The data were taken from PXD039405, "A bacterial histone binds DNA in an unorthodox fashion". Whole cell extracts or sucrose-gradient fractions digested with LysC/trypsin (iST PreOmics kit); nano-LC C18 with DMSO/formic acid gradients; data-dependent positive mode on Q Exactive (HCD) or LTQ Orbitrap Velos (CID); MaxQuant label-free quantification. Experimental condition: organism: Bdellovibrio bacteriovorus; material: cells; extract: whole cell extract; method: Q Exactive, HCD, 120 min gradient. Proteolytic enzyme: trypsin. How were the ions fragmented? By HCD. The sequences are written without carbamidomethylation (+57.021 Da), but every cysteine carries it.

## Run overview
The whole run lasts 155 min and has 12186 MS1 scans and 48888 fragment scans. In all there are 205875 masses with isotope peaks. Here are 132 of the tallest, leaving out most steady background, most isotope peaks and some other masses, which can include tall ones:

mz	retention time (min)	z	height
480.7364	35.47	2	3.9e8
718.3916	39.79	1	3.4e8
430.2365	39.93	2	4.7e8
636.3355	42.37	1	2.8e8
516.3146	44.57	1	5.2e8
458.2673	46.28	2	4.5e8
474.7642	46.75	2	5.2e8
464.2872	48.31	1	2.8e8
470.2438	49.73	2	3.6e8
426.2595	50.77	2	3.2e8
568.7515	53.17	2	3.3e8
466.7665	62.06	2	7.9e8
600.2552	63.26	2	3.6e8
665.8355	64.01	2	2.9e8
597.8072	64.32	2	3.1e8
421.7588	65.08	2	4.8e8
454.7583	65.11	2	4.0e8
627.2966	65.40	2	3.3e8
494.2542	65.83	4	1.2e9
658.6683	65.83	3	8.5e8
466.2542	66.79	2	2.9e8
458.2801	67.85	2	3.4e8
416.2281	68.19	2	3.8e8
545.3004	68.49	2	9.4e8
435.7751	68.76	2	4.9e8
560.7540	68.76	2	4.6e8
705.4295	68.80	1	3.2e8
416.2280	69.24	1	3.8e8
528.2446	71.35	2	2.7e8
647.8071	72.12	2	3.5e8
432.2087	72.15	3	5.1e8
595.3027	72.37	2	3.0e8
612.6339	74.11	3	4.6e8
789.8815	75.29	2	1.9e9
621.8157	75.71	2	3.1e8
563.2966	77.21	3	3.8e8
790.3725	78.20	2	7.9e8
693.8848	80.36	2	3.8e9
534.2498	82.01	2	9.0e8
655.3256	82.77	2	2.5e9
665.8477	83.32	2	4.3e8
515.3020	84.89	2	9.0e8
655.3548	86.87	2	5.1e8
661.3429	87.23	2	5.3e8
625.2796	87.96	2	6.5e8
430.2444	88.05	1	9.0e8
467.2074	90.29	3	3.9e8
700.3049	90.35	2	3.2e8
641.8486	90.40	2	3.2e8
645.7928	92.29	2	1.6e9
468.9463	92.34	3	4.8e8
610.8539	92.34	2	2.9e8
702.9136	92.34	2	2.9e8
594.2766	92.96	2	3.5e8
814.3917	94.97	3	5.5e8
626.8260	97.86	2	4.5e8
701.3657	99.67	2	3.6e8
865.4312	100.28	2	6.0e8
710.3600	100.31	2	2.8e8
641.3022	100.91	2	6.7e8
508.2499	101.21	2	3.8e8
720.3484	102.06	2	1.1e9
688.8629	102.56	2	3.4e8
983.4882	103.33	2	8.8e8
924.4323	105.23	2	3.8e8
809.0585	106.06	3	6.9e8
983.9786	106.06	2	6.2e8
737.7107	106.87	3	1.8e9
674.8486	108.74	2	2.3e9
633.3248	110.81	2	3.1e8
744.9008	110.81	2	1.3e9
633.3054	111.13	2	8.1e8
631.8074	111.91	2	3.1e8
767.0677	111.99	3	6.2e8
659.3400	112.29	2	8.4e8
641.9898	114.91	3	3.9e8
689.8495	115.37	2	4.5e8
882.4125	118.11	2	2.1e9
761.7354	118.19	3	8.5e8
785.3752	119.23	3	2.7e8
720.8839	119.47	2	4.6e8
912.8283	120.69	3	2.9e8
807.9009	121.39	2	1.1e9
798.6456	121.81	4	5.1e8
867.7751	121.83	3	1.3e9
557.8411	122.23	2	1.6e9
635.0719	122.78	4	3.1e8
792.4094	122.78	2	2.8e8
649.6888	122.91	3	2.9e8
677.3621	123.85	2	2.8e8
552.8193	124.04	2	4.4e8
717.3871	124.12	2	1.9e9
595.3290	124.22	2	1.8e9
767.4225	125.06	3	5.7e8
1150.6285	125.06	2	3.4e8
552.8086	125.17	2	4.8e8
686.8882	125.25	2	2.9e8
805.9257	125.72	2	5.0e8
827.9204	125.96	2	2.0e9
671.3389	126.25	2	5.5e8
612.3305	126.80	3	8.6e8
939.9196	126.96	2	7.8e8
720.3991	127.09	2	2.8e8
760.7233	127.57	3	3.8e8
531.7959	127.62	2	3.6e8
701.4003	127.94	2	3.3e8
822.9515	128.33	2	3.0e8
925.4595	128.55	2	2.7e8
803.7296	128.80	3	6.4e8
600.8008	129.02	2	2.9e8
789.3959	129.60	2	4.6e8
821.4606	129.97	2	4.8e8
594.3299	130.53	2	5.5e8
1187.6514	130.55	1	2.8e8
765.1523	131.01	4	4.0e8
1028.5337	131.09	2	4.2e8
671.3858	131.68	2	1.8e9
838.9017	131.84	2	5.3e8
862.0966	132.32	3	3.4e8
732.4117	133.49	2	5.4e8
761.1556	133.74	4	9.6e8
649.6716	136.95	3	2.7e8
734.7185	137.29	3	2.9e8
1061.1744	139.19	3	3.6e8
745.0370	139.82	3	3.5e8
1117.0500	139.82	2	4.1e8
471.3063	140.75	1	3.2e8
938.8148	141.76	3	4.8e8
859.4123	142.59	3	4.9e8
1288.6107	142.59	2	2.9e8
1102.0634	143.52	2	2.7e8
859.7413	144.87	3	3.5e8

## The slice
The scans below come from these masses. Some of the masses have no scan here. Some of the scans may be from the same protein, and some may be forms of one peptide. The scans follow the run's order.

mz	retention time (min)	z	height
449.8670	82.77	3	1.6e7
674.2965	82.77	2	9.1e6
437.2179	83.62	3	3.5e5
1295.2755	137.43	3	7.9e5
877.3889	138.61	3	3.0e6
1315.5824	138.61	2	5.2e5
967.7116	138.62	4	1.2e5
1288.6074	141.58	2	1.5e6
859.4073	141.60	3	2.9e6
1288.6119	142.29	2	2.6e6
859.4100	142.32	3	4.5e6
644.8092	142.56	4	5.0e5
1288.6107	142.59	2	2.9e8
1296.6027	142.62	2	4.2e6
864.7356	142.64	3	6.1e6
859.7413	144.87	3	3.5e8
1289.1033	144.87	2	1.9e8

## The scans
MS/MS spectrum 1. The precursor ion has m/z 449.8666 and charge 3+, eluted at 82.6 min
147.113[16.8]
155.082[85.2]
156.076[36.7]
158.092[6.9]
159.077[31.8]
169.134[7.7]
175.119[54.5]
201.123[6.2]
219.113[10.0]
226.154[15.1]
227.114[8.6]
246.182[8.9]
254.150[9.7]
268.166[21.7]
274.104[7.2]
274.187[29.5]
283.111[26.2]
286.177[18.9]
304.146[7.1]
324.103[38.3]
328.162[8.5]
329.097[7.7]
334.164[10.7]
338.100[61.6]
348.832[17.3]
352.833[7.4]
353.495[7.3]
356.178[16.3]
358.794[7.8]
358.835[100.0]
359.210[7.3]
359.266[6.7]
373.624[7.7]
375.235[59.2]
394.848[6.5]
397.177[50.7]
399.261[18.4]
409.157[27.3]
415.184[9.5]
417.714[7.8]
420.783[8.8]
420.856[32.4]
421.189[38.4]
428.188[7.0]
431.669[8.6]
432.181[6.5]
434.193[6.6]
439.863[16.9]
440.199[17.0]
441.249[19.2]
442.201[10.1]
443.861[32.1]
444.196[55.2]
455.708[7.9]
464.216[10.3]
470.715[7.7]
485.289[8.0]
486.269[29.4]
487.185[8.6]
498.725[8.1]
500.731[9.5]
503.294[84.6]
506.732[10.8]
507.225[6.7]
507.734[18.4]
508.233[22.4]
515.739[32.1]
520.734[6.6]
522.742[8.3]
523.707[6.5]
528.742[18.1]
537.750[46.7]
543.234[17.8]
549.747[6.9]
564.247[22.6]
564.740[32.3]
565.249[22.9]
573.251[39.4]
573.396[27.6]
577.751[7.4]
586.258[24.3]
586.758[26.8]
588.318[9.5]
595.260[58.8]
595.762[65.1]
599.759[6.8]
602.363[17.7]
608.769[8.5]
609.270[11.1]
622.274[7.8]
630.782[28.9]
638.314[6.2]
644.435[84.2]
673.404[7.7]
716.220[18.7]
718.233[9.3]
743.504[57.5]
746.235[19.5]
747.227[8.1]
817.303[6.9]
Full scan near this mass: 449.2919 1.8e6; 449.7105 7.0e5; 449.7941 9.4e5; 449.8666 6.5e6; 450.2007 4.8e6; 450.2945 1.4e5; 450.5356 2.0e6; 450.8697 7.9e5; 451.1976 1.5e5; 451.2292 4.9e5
Call: SADFSEAVQTVR, carrying a calcium ion in place of two protons (+37.947 Da) at an undetermined site
Match confidence: probable, 90%
Annotation: y1-NH3 (158.092), b2 (159.077), y1 (175.119), b3 (274.104), y2 (274.187), int E[Cation:Ca]AV (338.100), y9^3 (358.835), y3 (375.235), y10^3 (397.177), y11^3 (420.856), y11^3 13C (421.189), p-H2O^3 (443.861), p-NH3^3 (444.196), y8^2 (464.216), y4-H2O (485.289), y4-NH3 (486.269), y4 (503.294), y9-H2O^2 (528.742), y9^2 (537.750), y10-H2O^2 (586.258), y10-H2O^2 13C (586.758), y10^2 (595.260), y10^2 13C (595.762), y5 (602.363), y11-NH3^2 (622.274), y11^2 (630.782), y6 (673.404), a7 (718.233), b7 (746.235)

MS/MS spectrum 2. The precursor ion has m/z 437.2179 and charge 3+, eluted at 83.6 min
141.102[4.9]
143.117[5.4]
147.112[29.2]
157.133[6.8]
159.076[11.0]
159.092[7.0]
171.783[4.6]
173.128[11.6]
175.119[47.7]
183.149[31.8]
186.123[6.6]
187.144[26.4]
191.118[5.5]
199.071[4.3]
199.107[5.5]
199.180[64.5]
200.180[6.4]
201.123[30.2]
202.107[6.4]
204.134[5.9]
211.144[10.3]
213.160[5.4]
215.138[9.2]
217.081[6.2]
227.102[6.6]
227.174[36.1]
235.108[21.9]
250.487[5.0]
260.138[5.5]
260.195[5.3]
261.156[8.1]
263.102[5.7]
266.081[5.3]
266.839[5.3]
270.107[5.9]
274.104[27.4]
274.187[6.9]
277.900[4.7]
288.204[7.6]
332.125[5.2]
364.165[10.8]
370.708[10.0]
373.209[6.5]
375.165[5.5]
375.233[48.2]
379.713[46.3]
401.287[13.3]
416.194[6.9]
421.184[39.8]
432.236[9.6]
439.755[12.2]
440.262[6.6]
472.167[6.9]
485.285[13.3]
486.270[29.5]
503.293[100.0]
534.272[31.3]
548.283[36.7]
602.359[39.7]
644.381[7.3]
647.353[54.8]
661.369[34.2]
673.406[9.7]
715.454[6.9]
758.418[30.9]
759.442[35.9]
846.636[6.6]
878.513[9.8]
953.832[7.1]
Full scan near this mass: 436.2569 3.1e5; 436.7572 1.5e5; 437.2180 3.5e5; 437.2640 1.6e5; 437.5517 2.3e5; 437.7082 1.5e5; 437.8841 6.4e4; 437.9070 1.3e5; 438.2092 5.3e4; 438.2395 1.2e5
Compared with scan 1, this peptide measures about 37.95 Da lighter. Recurring here: scan 1's b2, b3, y1, y2, y3, y4, y5 and y6.
Call: SADFSEAVQTVR
Match confidence: secure, 99%
Annotation: b2 (159.076), y1 (175.119), b3 (274.104), y2 (274.187), y3 (375.233), y4-H2O (485.285), y4-NH3 (486.270), y4 (503.293), y5 (602.359), y6 (673.406)

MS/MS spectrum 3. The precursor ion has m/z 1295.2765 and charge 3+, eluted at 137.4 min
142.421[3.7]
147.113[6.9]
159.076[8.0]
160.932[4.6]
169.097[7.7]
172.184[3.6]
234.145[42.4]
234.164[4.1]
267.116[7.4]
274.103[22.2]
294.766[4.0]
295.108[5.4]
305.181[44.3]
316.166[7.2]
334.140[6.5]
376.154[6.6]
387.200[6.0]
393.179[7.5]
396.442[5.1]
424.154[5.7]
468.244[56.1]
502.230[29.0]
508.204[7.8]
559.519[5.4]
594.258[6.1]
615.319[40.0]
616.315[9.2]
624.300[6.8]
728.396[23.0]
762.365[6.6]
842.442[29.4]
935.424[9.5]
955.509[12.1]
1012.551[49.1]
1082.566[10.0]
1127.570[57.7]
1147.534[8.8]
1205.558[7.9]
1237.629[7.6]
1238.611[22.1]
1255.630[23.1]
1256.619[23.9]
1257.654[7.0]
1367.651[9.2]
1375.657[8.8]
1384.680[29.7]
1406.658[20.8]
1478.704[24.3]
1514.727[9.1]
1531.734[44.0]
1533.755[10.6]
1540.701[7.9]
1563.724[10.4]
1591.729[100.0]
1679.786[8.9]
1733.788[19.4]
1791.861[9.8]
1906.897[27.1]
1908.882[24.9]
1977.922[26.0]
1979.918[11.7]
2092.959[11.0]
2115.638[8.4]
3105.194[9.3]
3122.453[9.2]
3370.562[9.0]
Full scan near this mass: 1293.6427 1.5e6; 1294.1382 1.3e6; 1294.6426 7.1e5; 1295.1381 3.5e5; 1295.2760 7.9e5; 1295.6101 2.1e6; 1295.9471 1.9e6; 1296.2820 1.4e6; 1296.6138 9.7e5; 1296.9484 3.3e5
Call: SADFSEAVQTVRDANPAFADLM[Oxidation]FEQN[Deamidated]GLNLFYASK
Match confidence: secure, 99%
Annotation: y1 (147.113), b2 (159.076), int PA (169.097), y2 (234.145), int M[Oxidation]F-CO (267.116), b3 (274.103), int M[Oxidation]F (295.108), y3 (305.181), int PAF (316.166), int ADF (334.140), int DLM[Oxidation] (376.154), int PAFA (387.200), int M[Oxidation]FE (424.154), y4 (468.244), int PAFAD (502.230), b5 (508.204), y5 (615.319), y6 (728.396), y7 (842.442), b9 (935.424), y8 (955.509), y9 (1012.551), y10 (1127.570), y11-H2O (1237.629), y11-NH3 (1238.611), y11 (1255.630), y12-NH3 (1367.651), y12 (1384.680), b13 (1406.658), y13-NH3 (1514.727), y13 (1531.734), b15 (1591.729), y30-H2O^2 (1679.786), y15 (1791.861), b18 (1906.897), b19 (1977.922), b20 (2092.959)

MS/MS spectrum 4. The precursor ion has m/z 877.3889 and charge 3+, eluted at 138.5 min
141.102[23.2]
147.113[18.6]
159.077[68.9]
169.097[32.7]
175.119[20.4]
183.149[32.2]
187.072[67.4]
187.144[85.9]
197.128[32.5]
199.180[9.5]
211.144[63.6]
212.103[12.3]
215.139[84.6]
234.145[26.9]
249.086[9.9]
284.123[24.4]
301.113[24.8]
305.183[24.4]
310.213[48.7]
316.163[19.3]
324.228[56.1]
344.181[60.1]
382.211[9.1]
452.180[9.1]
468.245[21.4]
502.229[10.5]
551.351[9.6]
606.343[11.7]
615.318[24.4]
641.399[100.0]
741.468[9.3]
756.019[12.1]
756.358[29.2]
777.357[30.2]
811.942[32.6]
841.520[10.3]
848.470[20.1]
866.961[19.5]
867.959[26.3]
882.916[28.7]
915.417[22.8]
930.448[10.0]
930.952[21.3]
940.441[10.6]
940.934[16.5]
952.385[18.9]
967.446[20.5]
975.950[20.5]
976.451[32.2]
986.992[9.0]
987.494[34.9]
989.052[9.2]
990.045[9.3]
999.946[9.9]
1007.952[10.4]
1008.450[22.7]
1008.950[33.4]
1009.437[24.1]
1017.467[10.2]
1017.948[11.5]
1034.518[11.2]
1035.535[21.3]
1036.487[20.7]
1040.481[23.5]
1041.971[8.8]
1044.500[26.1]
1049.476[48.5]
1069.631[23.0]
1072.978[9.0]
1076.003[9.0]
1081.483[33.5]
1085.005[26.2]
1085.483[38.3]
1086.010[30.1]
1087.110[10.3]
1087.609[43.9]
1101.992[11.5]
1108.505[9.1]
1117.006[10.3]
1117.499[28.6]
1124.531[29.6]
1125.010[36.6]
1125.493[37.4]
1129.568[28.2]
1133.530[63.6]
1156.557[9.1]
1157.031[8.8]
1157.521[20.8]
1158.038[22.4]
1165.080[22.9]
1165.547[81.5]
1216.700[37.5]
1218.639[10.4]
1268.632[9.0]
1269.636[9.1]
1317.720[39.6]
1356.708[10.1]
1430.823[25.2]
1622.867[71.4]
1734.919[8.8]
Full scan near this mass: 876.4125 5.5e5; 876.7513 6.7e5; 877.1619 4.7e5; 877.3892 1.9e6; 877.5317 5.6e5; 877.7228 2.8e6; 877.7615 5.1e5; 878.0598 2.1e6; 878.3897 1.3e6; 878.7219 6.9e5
Compared with scan 3, this peptide measures about 1253.66 Da lighter. The peaks in common include scan 3's y1, y2, y3, y4 and y5.
Call: DANPAFADLM[Oxidation]FEQNGLNLFYASK, carrying a calcium ion in place of two protons (+37.947 Da) at an undetermined site
Match confidence: probable, 90%
Annotation: y1 (147.113), a2 (159.077), b2 (187.072), y2 (234.145), b3 (301.113), y3 (305.183), b5-NH3 (452.180), y4 (468.245), y5 (615.318), y20^3 (777.357), b9 (915.417), y17-CH4SO^2 (975.950), y17-CH4SO^2 13C (976.451), y17^2 (1007.952), y17^2 13C (1008.450), y17^2 13C2 (1008.950), y18-NH3^2 (1072.978), y18^2 (1081.483), y19-CH4SO^2 (1085.005), y19-NH3^2 (1108.505), y19^2 (1117.006), y20-NH3^2 (1157.031)

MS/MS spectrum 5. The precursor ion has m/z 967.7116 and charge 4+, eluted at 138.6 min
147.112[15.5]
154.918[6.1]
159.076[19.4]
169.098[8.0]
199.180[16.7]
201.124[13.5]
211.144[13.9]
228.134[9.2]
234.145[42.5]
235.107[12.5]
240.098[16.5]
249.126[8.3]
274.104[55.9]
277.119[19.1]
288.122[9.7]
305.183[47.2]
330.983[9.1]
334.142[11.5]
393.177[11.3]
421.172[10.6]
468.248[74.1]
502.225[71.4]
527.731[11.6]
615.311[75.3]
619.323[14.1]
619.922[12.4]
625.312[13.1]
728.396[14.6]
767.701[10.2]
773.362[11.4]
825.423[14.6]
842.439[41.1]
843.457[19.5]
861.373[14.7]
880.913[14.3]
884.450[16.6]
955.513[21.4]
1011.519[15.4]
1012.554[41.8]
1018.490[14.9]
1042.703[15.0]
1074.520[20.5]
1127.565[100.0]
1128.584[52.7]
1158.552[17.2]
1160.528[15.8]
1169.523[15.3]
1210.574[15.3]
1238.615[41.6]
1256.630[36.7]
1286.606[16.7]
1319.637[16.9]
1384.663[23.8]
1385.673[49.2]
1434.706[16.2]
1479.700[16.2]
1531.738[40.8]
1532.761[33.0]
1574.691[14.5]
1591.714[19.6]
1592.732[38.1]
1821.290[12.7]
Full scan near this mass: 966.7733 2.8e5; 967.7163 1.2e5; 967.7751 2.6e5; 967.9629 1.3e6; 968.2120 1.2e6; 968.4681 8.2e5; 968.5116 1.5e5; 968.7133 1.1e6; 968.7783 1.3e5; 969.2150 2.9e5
Against scan 3, the neutral mass is about 15.99 Da lighter. The peaks in common include that scan's y5, y6, y7, y8, y9, y10, y12 and y13.
Call: SADFSEAVQTVRDANPAFADLMFEQN[Deamidated]GLNLFYASK
Match confidence: probable, 90%
Annotation: y1 (147.112), b2 (159.076), int PA (169.098), int TV (201.124), int VQ (228.134), y2 (234.145), int FS (235.107), b3 (274.104), int FE (277.119), y3 (305.183), int ADF (334.142), a4 (393.177), b4 (421.172), y4 (468.248), int PAFAD (502.225), y5 (615.311), y11-H2O^2 (619.323), y6 (728.396), y7-NH3 (825.423), y7 (842.439), y8 (955.513), y9 (1012.554), y10 (1127.565), b22-NH3^2 (1160.528), y11-NH3 (1238.615), y12 (1384.663), y13 (1531.738), b15-NH3 (1574.691), b15 (1591.714)

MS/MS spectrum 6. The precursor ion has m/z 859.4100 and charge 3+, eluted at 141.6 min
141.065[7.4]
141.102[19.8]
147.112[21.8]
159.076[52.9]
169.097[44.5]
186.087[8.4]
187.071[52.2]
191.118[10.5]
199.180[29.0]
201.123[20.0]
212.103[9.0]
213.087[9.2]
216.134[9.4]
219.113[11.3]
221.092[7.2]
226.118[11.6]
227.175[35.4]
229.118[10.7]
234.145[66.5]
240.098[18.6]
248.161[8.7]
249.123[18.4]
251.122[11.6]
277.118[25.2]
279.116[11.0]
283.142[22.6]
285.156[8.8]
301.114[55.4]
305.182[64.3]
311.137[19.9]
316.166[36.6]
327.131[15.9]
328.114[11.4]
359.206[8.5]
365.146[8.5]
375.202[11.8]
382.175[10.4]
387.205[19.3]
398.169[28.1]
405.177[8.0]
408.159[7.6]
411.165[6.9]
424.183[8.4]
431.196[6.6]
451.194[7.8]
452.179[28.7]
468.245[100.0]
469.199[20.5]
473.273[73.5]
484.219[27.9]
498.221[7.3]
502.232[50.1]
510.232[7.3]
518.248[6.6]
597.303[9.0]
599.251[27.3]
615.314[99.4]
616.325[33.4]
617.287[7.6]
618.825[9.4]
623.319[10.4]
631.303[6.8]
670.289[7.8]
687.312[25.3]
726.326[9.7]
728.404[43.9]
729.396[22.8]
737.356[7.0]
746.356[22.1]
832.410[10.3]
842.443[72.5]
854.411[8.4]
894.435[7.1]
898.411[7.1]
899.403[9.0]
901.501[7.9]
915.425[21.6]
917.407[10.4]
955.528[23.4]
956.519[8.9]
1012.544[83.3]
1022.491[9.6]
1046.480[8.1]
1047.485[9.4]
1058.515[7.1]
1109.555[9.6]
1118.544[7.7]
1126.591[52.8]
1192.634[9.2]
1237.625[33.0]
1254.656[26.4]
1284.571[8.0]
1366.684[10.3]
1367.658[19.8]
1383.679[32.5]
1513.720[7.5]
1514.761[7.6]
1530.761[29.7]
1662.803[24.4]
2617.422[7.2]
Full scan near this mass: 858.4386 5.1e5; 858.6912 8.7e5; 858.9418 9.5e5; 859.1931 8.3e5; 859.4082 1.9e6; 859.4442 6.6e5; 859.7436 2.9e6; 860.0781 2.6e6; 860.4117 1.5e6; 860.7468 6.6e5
Against scan 4, this peptide measures about 53.94 Da lighter. Shared peaks include that scan's b2, b3, b9, y1, y2, y3, y4 and y5.
Call: DANPAFADLMFEQNGLNLFYASK
Match confidence: secure, 99%
Annotation: int PA-CO (141.102), y1 (147.112), a2 (159.076), int PA (169.097), int AN (186.087), b2 (187.071), int AF-CO (191.118), int DL-CO (201.123), int NP (212.103), y2-H2O (216.134), int AF (219.113), int DL (229.118), y2 (234.145), int FE-CO (249.123), int MF-CO (251.122), int FE (277.118), int MF (279.116), int ANP (283.142), int NGL (285.156), b3 (301.114), y3 (305.182), int FY (311.137), int PAF (316.166), int NLF (375.202), int FYA (382.175), int PAFA (387.205), b4 (398.169), int FEQ (405.177), int MFE (408.159), int ADLM (431.196), b5-H2O (451.194), b5-NH3 (452.179), y4 (468.245), b5 (469.199), int PAFAD (502.232), y5-H2O (597.303), b6-NH3 (599.251), y5 (615.314), y11-H2O^2 (618.825), b7-NH3 (670.289), b7 (687.312), y6 (728.404), y7 (842.443), b9 (915.425), y8 (955.528), y9 (1012.544), y10-NH3 (1109.555), y10 (1126.591), y11-NH3 (1237.625), y11 (1254.656), y12-NH3 (1366.684), y12 (1383.679), y13-NH3 (1513.720), y13 (1530.761)

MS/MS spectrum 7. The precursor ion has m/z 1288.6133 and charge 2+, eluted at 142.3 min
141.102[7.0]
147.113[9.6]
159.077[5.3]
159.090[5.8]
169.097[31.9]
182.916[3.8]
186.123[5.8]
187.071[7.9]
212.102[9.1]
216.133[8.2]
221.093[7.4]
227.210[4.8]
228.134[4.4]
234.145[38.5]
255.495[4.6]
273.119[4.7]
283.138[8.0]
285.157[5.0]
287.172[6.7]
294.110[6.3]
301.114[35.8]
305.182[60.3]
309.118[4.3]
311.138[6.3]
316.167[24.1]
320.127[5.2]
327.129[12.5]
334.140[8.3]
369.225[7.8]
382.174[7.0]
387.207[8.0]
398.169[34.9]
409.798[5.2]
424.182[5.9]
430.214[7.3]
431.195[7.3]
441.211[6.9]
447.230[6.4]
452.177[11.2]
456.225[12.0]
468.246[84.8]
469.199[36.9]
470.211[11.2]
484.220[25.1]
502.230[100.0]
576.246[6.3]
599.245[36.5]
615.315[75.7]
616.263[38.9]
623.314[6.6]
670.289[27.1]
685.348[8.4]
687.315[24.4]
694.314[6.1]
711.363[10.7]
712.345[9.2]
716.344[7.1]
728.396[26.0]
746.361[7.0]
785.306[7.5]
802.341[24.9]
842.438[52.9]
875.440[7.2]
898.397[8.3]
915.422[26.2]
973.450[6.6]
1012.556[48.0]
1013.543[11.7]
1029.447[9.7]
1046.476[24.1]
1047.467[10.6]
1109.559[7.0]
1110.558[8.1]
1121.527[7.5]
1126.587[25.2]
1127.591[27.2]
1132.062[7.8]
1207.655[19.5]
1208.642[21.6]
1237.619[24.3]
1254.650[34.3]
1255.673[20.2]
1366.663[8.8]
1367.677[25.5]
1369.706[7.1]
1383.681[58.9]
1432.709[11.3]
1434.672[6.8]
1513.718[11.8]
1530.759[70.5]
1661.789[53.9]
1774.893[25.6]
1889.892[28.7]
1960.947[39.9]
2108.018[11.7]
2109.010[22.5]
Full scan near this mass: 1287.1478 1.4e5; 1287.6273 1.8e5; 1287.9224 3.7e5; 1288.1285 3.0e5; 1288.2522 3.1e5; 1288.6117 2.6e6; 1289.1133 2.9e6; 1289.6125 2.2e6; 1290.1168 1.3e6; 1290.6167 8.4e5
The same neutral mass as scan 6, at another charge. Shared peaks include that scan's y5, y6, y7, y9, y10, y11, y12 and y13.
Call: DANPAFADLMFEQNGLNLFYASK
Match confidence: secure, 99%
Annotation: int PA-CO (141.102), y1 (147.113), a2 (159.077), int PA (169.097), b2 (187.071), int NP (212.102), y2-H2O (216.133), int LN (228.134), y2 (234.145), a3 (273.119), int ANP (283.138), int NGL (285.157), y3-H2O (287.172), b3 (301.114), y3 (305.182), int FY (311.138), int PAF (316.167), int FAD (334.140), int FYA (382.174), b4 (398.169), int ADLM (431.195), a5 (441.211), b5-NH3 (452.177), y4 (468.246), b5 (469.199), int PAFAD (502.230), b6-NH3 (599.245), y5 (615.315), b6 (616.263), b7-NH3 (670.289), b7 (687.315), y6-NH3 (711.363), y6 (728.396), b8-NH3 (785.306), b8 (802.341), y7 (842.438), b9-NH3 (898.397), b9 (915.422), y9 (1012.556), b10-NH3 (1029.447), b10 (1046.476), y10-NH3 (1109.559), y10-NH3 13C (1110.558), y10 (1126.587), y10 13C (1127.591), y11-NH3 (1237.619), y11 (1254.650), y12-NH3 (1366.663), y12 (1383.681), y13-NH3 (1513.718), y13 (1530.759), y14 (1661.789), y15 (1774.893), y16 (1889.892), y17 (1960.947), y18 (2108.018), y18 13C (2109.010)

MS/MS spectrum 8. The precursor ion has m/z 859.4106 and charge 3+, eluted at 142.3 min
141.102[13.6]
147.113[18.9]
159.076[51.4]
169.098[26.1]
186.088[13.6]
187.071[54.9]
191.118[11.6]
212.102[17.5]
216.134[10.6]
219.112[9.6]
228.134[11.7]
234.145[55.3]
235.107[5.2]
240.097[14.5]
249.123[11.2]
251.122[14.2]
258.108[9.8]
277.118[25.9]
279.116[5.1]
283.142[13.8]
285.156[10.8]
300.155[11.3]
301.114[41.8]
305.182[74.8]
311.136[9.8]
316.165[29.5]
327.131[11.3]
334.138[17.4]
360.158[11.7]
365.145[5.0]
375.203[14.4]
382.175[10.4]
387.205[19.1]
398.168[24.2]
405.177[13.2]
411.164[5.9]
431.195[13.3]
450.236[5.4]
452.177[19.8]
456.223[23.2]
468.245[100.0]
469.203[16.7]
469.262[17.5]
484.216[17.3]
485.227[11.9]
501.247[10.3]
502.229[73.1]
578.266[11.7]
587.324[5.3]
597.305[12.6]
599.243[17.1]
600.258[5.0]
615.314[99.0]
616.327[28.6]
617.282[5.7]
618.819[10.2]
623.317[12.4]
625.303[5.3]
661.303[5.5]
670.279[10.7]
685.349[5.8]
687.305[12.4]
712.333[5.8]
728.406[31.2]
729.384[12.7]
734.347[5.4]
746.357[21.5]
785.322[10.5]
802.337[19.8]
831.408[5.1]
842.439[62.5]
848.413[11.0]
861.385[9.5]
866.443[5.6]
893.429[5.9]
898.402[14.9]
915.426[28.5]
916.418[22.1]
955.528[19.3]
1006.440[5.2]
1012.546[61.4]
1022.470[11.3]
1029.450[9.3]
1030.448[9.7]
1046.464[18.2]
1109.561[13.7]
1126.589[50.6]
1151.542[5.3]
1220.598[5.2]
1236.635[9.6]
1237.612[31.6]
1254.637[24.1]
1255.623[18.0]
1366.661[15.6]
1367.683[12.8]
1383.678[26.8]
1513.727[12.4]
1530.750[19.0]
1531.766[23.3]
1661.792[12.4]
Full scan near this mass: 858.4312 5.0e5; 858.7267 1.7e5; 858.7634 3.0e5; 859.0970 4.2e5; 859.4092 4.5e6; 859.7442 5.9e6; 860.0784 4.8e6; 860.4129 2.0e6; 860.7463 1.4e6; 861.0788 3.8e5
Same precursor as scan 6. Recurring here: that scan's y6, y7, y8, y9, y10, y11, y12 and y13.
Call: DANPAFADLMFEQNGLNLFYASK
Match confidence: secure, 99%
Annotation: int PA-CO (141.102), y1 (147.113), a2 (159.076), int PA (169.098), int AN (186.088), b2 (187.071), int AF-CO (191.118), int NP (212.102), y2-H2O (216.134), int AF (219.112), int LN (228.134), y2 (234.145), int YA (235.107), int EQ-H2O (240.097), int FE-CO (249.123), int MF-CO (251.122), int EQ (258.108), int FE (277.118), int MF (279.116), int ANP (283.142), int NGL (285.156), int ADL (300.155), b3 (301.114), y3 (305.182), int PAF (316.165), int FAD (334.138), int DLM (360.158), int NLF (375.203), int FYA (382.175), int PAFA (387.205), b4 (398.168), int FEQ (405.177), int ADLM (431.195), y4-H2O (450.236), b5-NH3 (452.177), y4 (468.245), b5 (469.203), y8-H2O^2 (469.262), int PAFAD (502.229), y5-H2O (597.305), b6-NH3 (599.243), y5 (615.314), y11-H2O^2 (618.819), b7-NH3 (670.279), b7 (687.305), y6 (728.406), b8-NH3 (785.322), b8 (802.337), y14^2 (831.408), y7 (842.439), b9-NH3 (898.402), b9 (915.426), y8 (955.528), y9 (1012.546), b10 (1046.464), y10-NH3 (1109.561), y10 (1126.589), y11-H2O (1236.635), y11-NH3 (1237.612), y11 (1254.637), y12-NH3 (1366.661), y12 (1383.678), y13-NH3 (1513.727), y13 (1530.750), y13 13C (1531.766), y14 (1661.792)

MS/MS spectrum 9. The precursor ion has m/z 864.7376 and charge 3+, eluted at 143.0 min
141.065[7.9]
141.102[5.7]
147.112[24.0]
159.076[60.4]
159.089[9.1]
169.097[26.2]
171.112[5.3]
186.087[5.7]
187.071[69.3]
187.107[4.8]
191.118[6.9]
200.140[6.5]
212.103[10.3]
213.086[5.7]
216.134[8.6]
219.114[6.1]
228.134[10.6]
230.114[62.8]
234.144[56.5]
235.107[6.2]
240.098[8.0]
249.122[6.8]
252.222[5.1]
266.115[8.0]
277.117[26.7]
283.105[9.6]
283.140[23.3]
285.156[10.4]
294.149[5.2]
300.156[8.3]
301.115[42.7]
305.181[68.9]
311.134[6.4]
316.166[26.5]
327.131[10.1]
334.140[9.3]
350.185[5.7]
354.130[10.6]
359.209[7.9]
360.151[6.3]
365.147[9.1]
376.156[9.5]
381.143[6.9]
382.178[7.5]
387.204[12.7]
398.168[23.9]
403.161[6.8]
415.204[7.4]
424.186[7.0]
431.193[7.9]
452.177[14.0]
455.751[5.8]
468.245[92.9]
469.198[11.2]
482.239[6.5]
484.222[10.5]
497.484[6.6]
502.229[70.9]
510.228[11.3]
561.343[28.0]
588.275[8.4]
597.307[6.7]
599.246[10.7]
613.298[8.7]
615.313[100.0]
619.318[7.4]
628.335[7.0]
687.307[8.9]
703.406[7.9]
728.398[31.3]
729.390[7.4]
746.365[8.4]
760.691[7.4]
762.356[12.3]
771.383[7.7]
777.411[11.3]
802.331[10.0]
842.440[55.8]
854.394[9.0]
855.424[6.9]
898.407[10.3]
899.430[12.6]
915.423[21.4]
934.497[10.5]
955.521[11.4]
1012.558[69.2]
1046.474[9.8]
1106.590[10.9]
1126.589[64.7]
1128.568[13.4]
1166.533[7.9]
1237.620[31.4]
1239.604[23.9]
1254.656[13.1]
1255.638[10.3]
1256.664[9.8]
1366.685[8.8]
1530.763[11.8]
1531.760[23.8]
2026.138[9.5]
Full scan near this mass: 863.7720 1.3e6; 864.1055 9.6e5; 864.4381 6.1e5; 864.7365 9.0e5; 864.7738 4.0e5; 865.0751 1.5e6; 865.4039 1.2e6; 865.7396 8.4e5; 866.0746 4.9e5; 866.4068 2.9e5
Compared with scan 7, this peptide measures about 15.98 Da heavier. Recurring here: that scan's y4, y5, y6, y7, y9, y10, y11 and y13.
Call: DANPAFADLM[Oxidation]FEQNGLNLFYASK
Match confidence: secure, 99%
Annotation: int PA-CO (141.102), y1 (147.112), a2 (159.076), int PA (169.097), int GL (171.112), int AN (186.087), b2 (187.071), int AF-CO (191.118), int LN-CO (200.140), int NP (212.103), y2-H2O (216.134), int AF (219.114), int LN (228.134), y2 (234.144), int YA (235.107), int FE-CO (249.122), int FE (277.117), b3-H2O (283.105), int ANP (283.140), int NGL (285.156), int ADL (300.156), b3 (301.115), y3 (305.181), int PAF (316.166), int FAD (334.140), int DLM[Oxidation] (376.156), b4-NH3 (381.143), int FYA (382.178), int PAFA (387.204), b4 (398.168), b5-NH3 (452.177), y4 (468.245), b5 (469.198), int PAFAD (502.229), y5-H2O (597.307), b6-NH3 (599.246), y5 (615.313), y11-NH3^2 (619.318), b7 (687.307), y6 (728.398), b8 (802.331), y7 (842.440), b9-NH3 (898.407), b9 (915.423), y8 (955.521), y9 (1012.558), y10 (1126.589), y11-NH3 (1237.620), y11 (1254.656), y12-NH3 (1366.685), y13 (1530.763)

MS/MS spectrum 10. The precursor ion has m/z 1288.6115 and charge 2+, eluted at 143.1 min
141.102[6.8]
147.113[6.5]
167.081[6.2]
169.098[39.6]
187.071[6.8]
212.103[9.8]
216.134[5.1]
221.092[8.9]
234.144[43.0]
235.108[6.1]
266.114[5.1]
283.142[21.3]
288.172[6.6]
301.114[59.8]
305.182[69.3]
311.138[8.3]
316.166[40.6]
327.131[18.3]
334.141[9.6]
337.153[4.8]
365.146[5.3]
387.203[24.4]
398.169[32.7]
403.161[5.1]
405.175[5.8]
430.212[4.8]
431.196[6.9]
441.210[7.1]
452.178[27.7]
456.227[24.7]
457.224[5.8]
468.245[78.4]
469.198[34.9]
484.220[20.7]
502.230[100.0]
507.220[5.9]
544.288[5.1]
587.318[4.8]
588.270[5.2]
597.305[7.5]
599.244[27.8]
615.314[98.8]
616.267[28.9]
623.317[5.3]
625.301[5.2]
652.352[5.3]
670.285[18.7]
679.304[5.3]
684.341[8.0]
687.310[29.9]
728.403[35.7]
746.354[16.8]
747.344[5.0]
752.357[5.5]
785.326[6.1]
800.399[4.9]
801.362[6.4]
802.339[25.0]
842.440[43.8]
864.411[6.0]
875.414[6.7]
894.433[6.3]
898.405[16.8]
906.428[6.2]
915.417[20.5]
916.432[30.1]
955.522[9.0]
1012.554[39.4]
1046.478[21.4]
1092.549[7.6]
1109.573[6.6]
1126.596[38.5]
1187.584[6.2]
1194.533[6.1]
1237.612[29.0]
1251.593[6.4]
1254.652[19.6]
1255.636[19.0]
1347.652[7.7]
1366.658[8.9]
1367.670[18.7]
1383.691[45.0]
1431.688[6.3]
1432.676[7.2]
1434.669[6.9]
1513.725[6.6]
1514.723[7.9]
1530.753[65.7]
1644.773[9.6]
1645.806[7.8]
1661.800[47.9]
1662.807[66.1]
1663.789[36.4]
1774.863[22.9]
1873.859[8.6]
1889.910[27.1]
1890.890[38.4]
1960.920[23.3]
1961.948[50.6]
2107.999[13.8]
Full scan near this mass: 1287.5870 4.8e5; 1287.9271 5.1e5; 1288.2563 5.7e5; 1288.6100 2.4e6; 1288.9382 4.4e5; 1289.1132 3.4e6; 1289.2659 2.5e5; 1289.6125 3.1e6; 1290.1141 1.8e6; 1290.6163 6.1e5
The same neutral mass as scan 6, at another charge, but 2 min later. The peaks in common include that scan's y6, y7, y8, y9, y10, y11, y12 and y13.
Call: DANPAFADLMFEQNGLNLFYASK
Match confidence: secure, 99%
Annotation: int PA-CO (141.102), y1 (147.113), int PA (169.098), b2 (187.071), int NP (212.103), y2-H2O (216.134), y2 (234.144), int YA (235.108), int ANP (283.142), b3 (301.114), y3 (305.182), int FY (311.138), int PAF (316.166), int FAD (334.141), int PAFA (387.203), b4 (398.169), int FEQ (405.175), int NPAF (430.212), int ADLM (431.196), a5 (441.210), b5-NH3 (452.178), y4 (468.245), b5 (469.198), int PAFAD (502.230), y5-H2O (597.305), b6-NH3 (599.244), y5 (615.314), b6 (616.267), b7-NH3 (670.285), b7 (687.310), y6 (728.403), b8 (802.339), y7 (842.440), b9-NH3 (898.405), b9 (915.417), y8 (955.522), y9 (1012.554), b10 (1046.478), y10-NH3 (1109.573), y10 (1126.596), y11-NH3 (1237.612), y11 (1254.652), y12-NH3 (1366.658), y12 (1383.691), y13-NH3 (1513.725), y13-NH3 13C (1514.723), y13 (1530.753), y14-NH3 (1644.773), y14 (1661.800), y14 13C (1662.807), y15 (1774.863), y16 (1889.910), y17 (1960.920), y18 (2107.999)

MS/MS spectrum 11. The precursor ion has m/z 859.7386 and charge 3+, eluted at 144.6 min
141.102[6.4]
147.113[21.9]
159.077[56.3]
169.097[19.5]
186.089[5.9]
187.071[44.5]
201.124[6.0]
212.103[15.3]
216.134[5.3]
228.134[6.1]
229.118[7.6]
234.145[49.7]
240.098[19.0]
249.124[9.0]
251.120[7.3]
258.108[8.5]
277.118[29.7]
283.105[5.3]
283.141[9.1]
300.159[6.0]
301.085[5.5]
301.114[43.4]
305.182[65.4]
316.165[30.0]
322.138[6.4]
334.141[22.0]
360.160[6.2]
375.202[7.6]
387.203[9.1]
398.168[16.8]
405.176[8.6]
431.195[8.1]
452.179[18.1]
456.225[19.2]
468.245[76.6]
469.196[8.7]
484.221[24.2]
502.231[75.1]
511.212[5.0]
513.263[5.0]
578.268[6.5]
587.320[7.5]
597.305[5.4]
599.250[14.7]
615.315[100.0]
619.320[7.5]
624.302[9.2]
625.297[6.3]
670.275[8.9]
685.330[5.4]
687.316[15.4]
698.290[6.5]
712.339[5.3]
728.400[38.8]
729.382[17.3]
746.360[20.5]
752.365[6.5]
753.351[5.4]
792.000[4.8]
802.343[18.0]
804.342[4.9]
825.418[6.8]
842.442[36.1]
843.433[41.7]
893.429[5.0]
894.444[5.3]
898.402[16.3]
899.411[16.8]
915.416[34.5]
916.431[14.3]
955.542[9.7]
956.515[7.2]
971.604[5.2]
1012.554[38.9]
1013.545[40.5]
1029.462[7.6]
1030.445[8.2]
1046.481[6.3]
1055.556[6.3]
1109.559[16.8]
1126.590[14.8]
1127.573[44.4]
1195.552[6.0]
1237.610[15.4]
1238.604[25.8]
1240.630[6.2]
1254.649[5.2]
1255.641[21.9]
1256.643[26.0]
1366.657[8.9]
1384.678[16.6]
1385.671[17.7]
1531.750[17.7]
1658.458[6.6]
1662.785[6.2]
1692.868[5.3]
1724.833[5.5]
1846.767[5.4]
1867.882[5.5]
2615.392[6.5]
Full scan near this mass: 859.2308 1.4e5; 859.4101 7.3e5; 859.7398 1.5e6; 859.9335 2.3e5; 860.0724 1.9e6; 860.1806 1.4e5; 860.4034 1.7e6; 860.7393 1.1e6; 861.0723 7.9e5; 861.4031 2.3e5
Compared with scan 7, the neutral mass is about 0.98 Da heavier. The peaks in common include scan 7's y1, y2, y3, y4, y5, y6, y7 and y9. Shifted by that mass: that scan's y10 to 1127.573, y11 to 1255.641, y12 to 1384.678, y13 to 1531.750, y14 to 1662.785.
Call: DANPAFADLMFEQN[Deamidated]GLNLFYASK
Match confidence: probable, 90%
Annotation: int PA-CO (141.102), y1 (147.113), a2 (159.077), int PA (169.097), int AN (186.089), b2 (187.071), int DL-CO (201.124), int NP (212.103), y2-H2O (216.134), int LN (228.134), int DL (229.118), y2 (234.145), int EQ-H2O (240.098), int FE-CO (249.124), int EQ (258.108), int FE (277.118), b3-H2O (283.105), int ANP (283.141), int ADL (300.159), b3 (301.114), y3 (305.182), int PAF (316.165), int YAS (322.138), int FAD (334.141), int DLM (360.160), int NLF (375.202), int PAFA (387.203), b4 (398.168), int FEQ (405.176), int ADLM (431.195), b5-NH3 (452.179), y4 (468.245), int PAFAD (502.231), y5-H2O (597.305), b6-NH3 (599.250), y5 (615.315), y11-H2O^2 (619.320), b7-NH3 (670.275), b7 (687.316), y6 (728.400), b8 (802.343), y7-NH3 (825.418), y7 (842.442), b9-NH3 (898.402), b9-NH3 13C (899.411), b9 (915.416), y9 (1012.554), y10-H2O (1109.559), y10 (1127.573), y11-H2O (1237.610), y11-NH3 (1238.604), y11 (1255.641), y11 13C (1256.643), y12-H2O (1366.657), y12 (1384.678), y12 13C (1385.671), y13 (1531.750), y14 (1662.785)

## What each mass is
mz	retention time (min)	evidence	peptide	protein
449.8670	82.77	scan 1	SADFSEAVQTVR plus a calcium ion in place of two protons (+37.947 Da), site not determined	Major outer membrane protein (Q6MQN4)
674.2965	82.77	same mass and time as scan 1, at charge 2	SADFSEAVQTVR and a calcium ion in place of two protons (+37.947 Da), position not fixed by the fragments	Major outer membrane protein (Q6MQN4)
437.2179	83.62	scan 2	SADFSEAVQTVR	Major outer membrane protein (Q6MQN4)
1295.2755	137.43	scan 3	SADFSEAVQTVRDANPAFADLM[Oxidation]FEQN[Deamidated]GLNLFYASK	Major outer membrane protein (Q6MQN4)
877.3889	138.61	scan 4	DANPAFADLM[Oxidation]FEQNGLNLFYASK plus a calcium ion in place of two protons (+37.947 Da), site not determined	Major outer membrane protein (Q6MQN4)
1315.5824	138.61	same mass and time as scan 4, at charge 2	DANPAFADLM[Oxidation]FEQNGLNLFYASK + a calcium ion in place of two protons (+37.947 Da) (site open)	Major outer membrane protein (Q6MQN4)
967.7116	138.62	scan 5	SADFSEAVQTVRDANPAFADLMFEQN[Deamidated]GLNLFYASK	Major outer membrane protein (Q6MQN4)
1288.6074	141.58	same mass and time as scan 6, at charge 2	DANPAFADLMFEQNGLNLFYASK	Major outer membrane protein (Q6MQN4)
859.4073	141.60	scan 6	DANPAFADLMFEQNGLNLFYASK	Major outer membrane protein (Q6MQN4)
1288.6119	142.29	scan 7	DANPAFADLMFEQNGLNLFYASK	Major outer membrane protein (Q6MQN4)
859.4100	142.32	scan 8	DANPAFADLMFEQNGLNLFYASK	Major outer membrane protein (Q6MQN4)
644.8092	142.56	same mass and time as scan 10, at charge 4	DANPAFADLMFEQNGLNLFYASK	Major outer membrane protein (Q6MQN4)
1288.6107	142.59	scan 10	DANPAFADLMFEQNGLNLFYASK	Major outer membrane protein (Q6MQN4)
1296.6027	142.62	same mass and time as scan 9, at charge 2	DANPAFADLM[Oxidation]FEQNGLNLFYASK	Major outer membrane protein (Q6MQN4)
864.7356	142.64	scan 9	DANPAFADLM[Oxidation]FEQNGLNLFYASK	Major outer membrane protein (Q6MQN4)
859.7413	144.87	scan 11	DANPAFADLMFEQN[Deamidated]GLNLFYASK	Major outer membrane protein (Q6MQN4)
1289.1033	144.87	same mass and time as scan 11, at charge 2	DANPAFADLMFEQN[Deamidated]GLNLFYASK	Major outer membrane protein (Q6MQN4)

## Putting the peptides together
- Scans 1, 2, 3, 4, 5, 6, 7, 8, 9, 10 and 11: 3 peptides of Major outer membrane protein (Bd0427, Q6MQN4). These scans cover residues 90-124 of its 353 residues.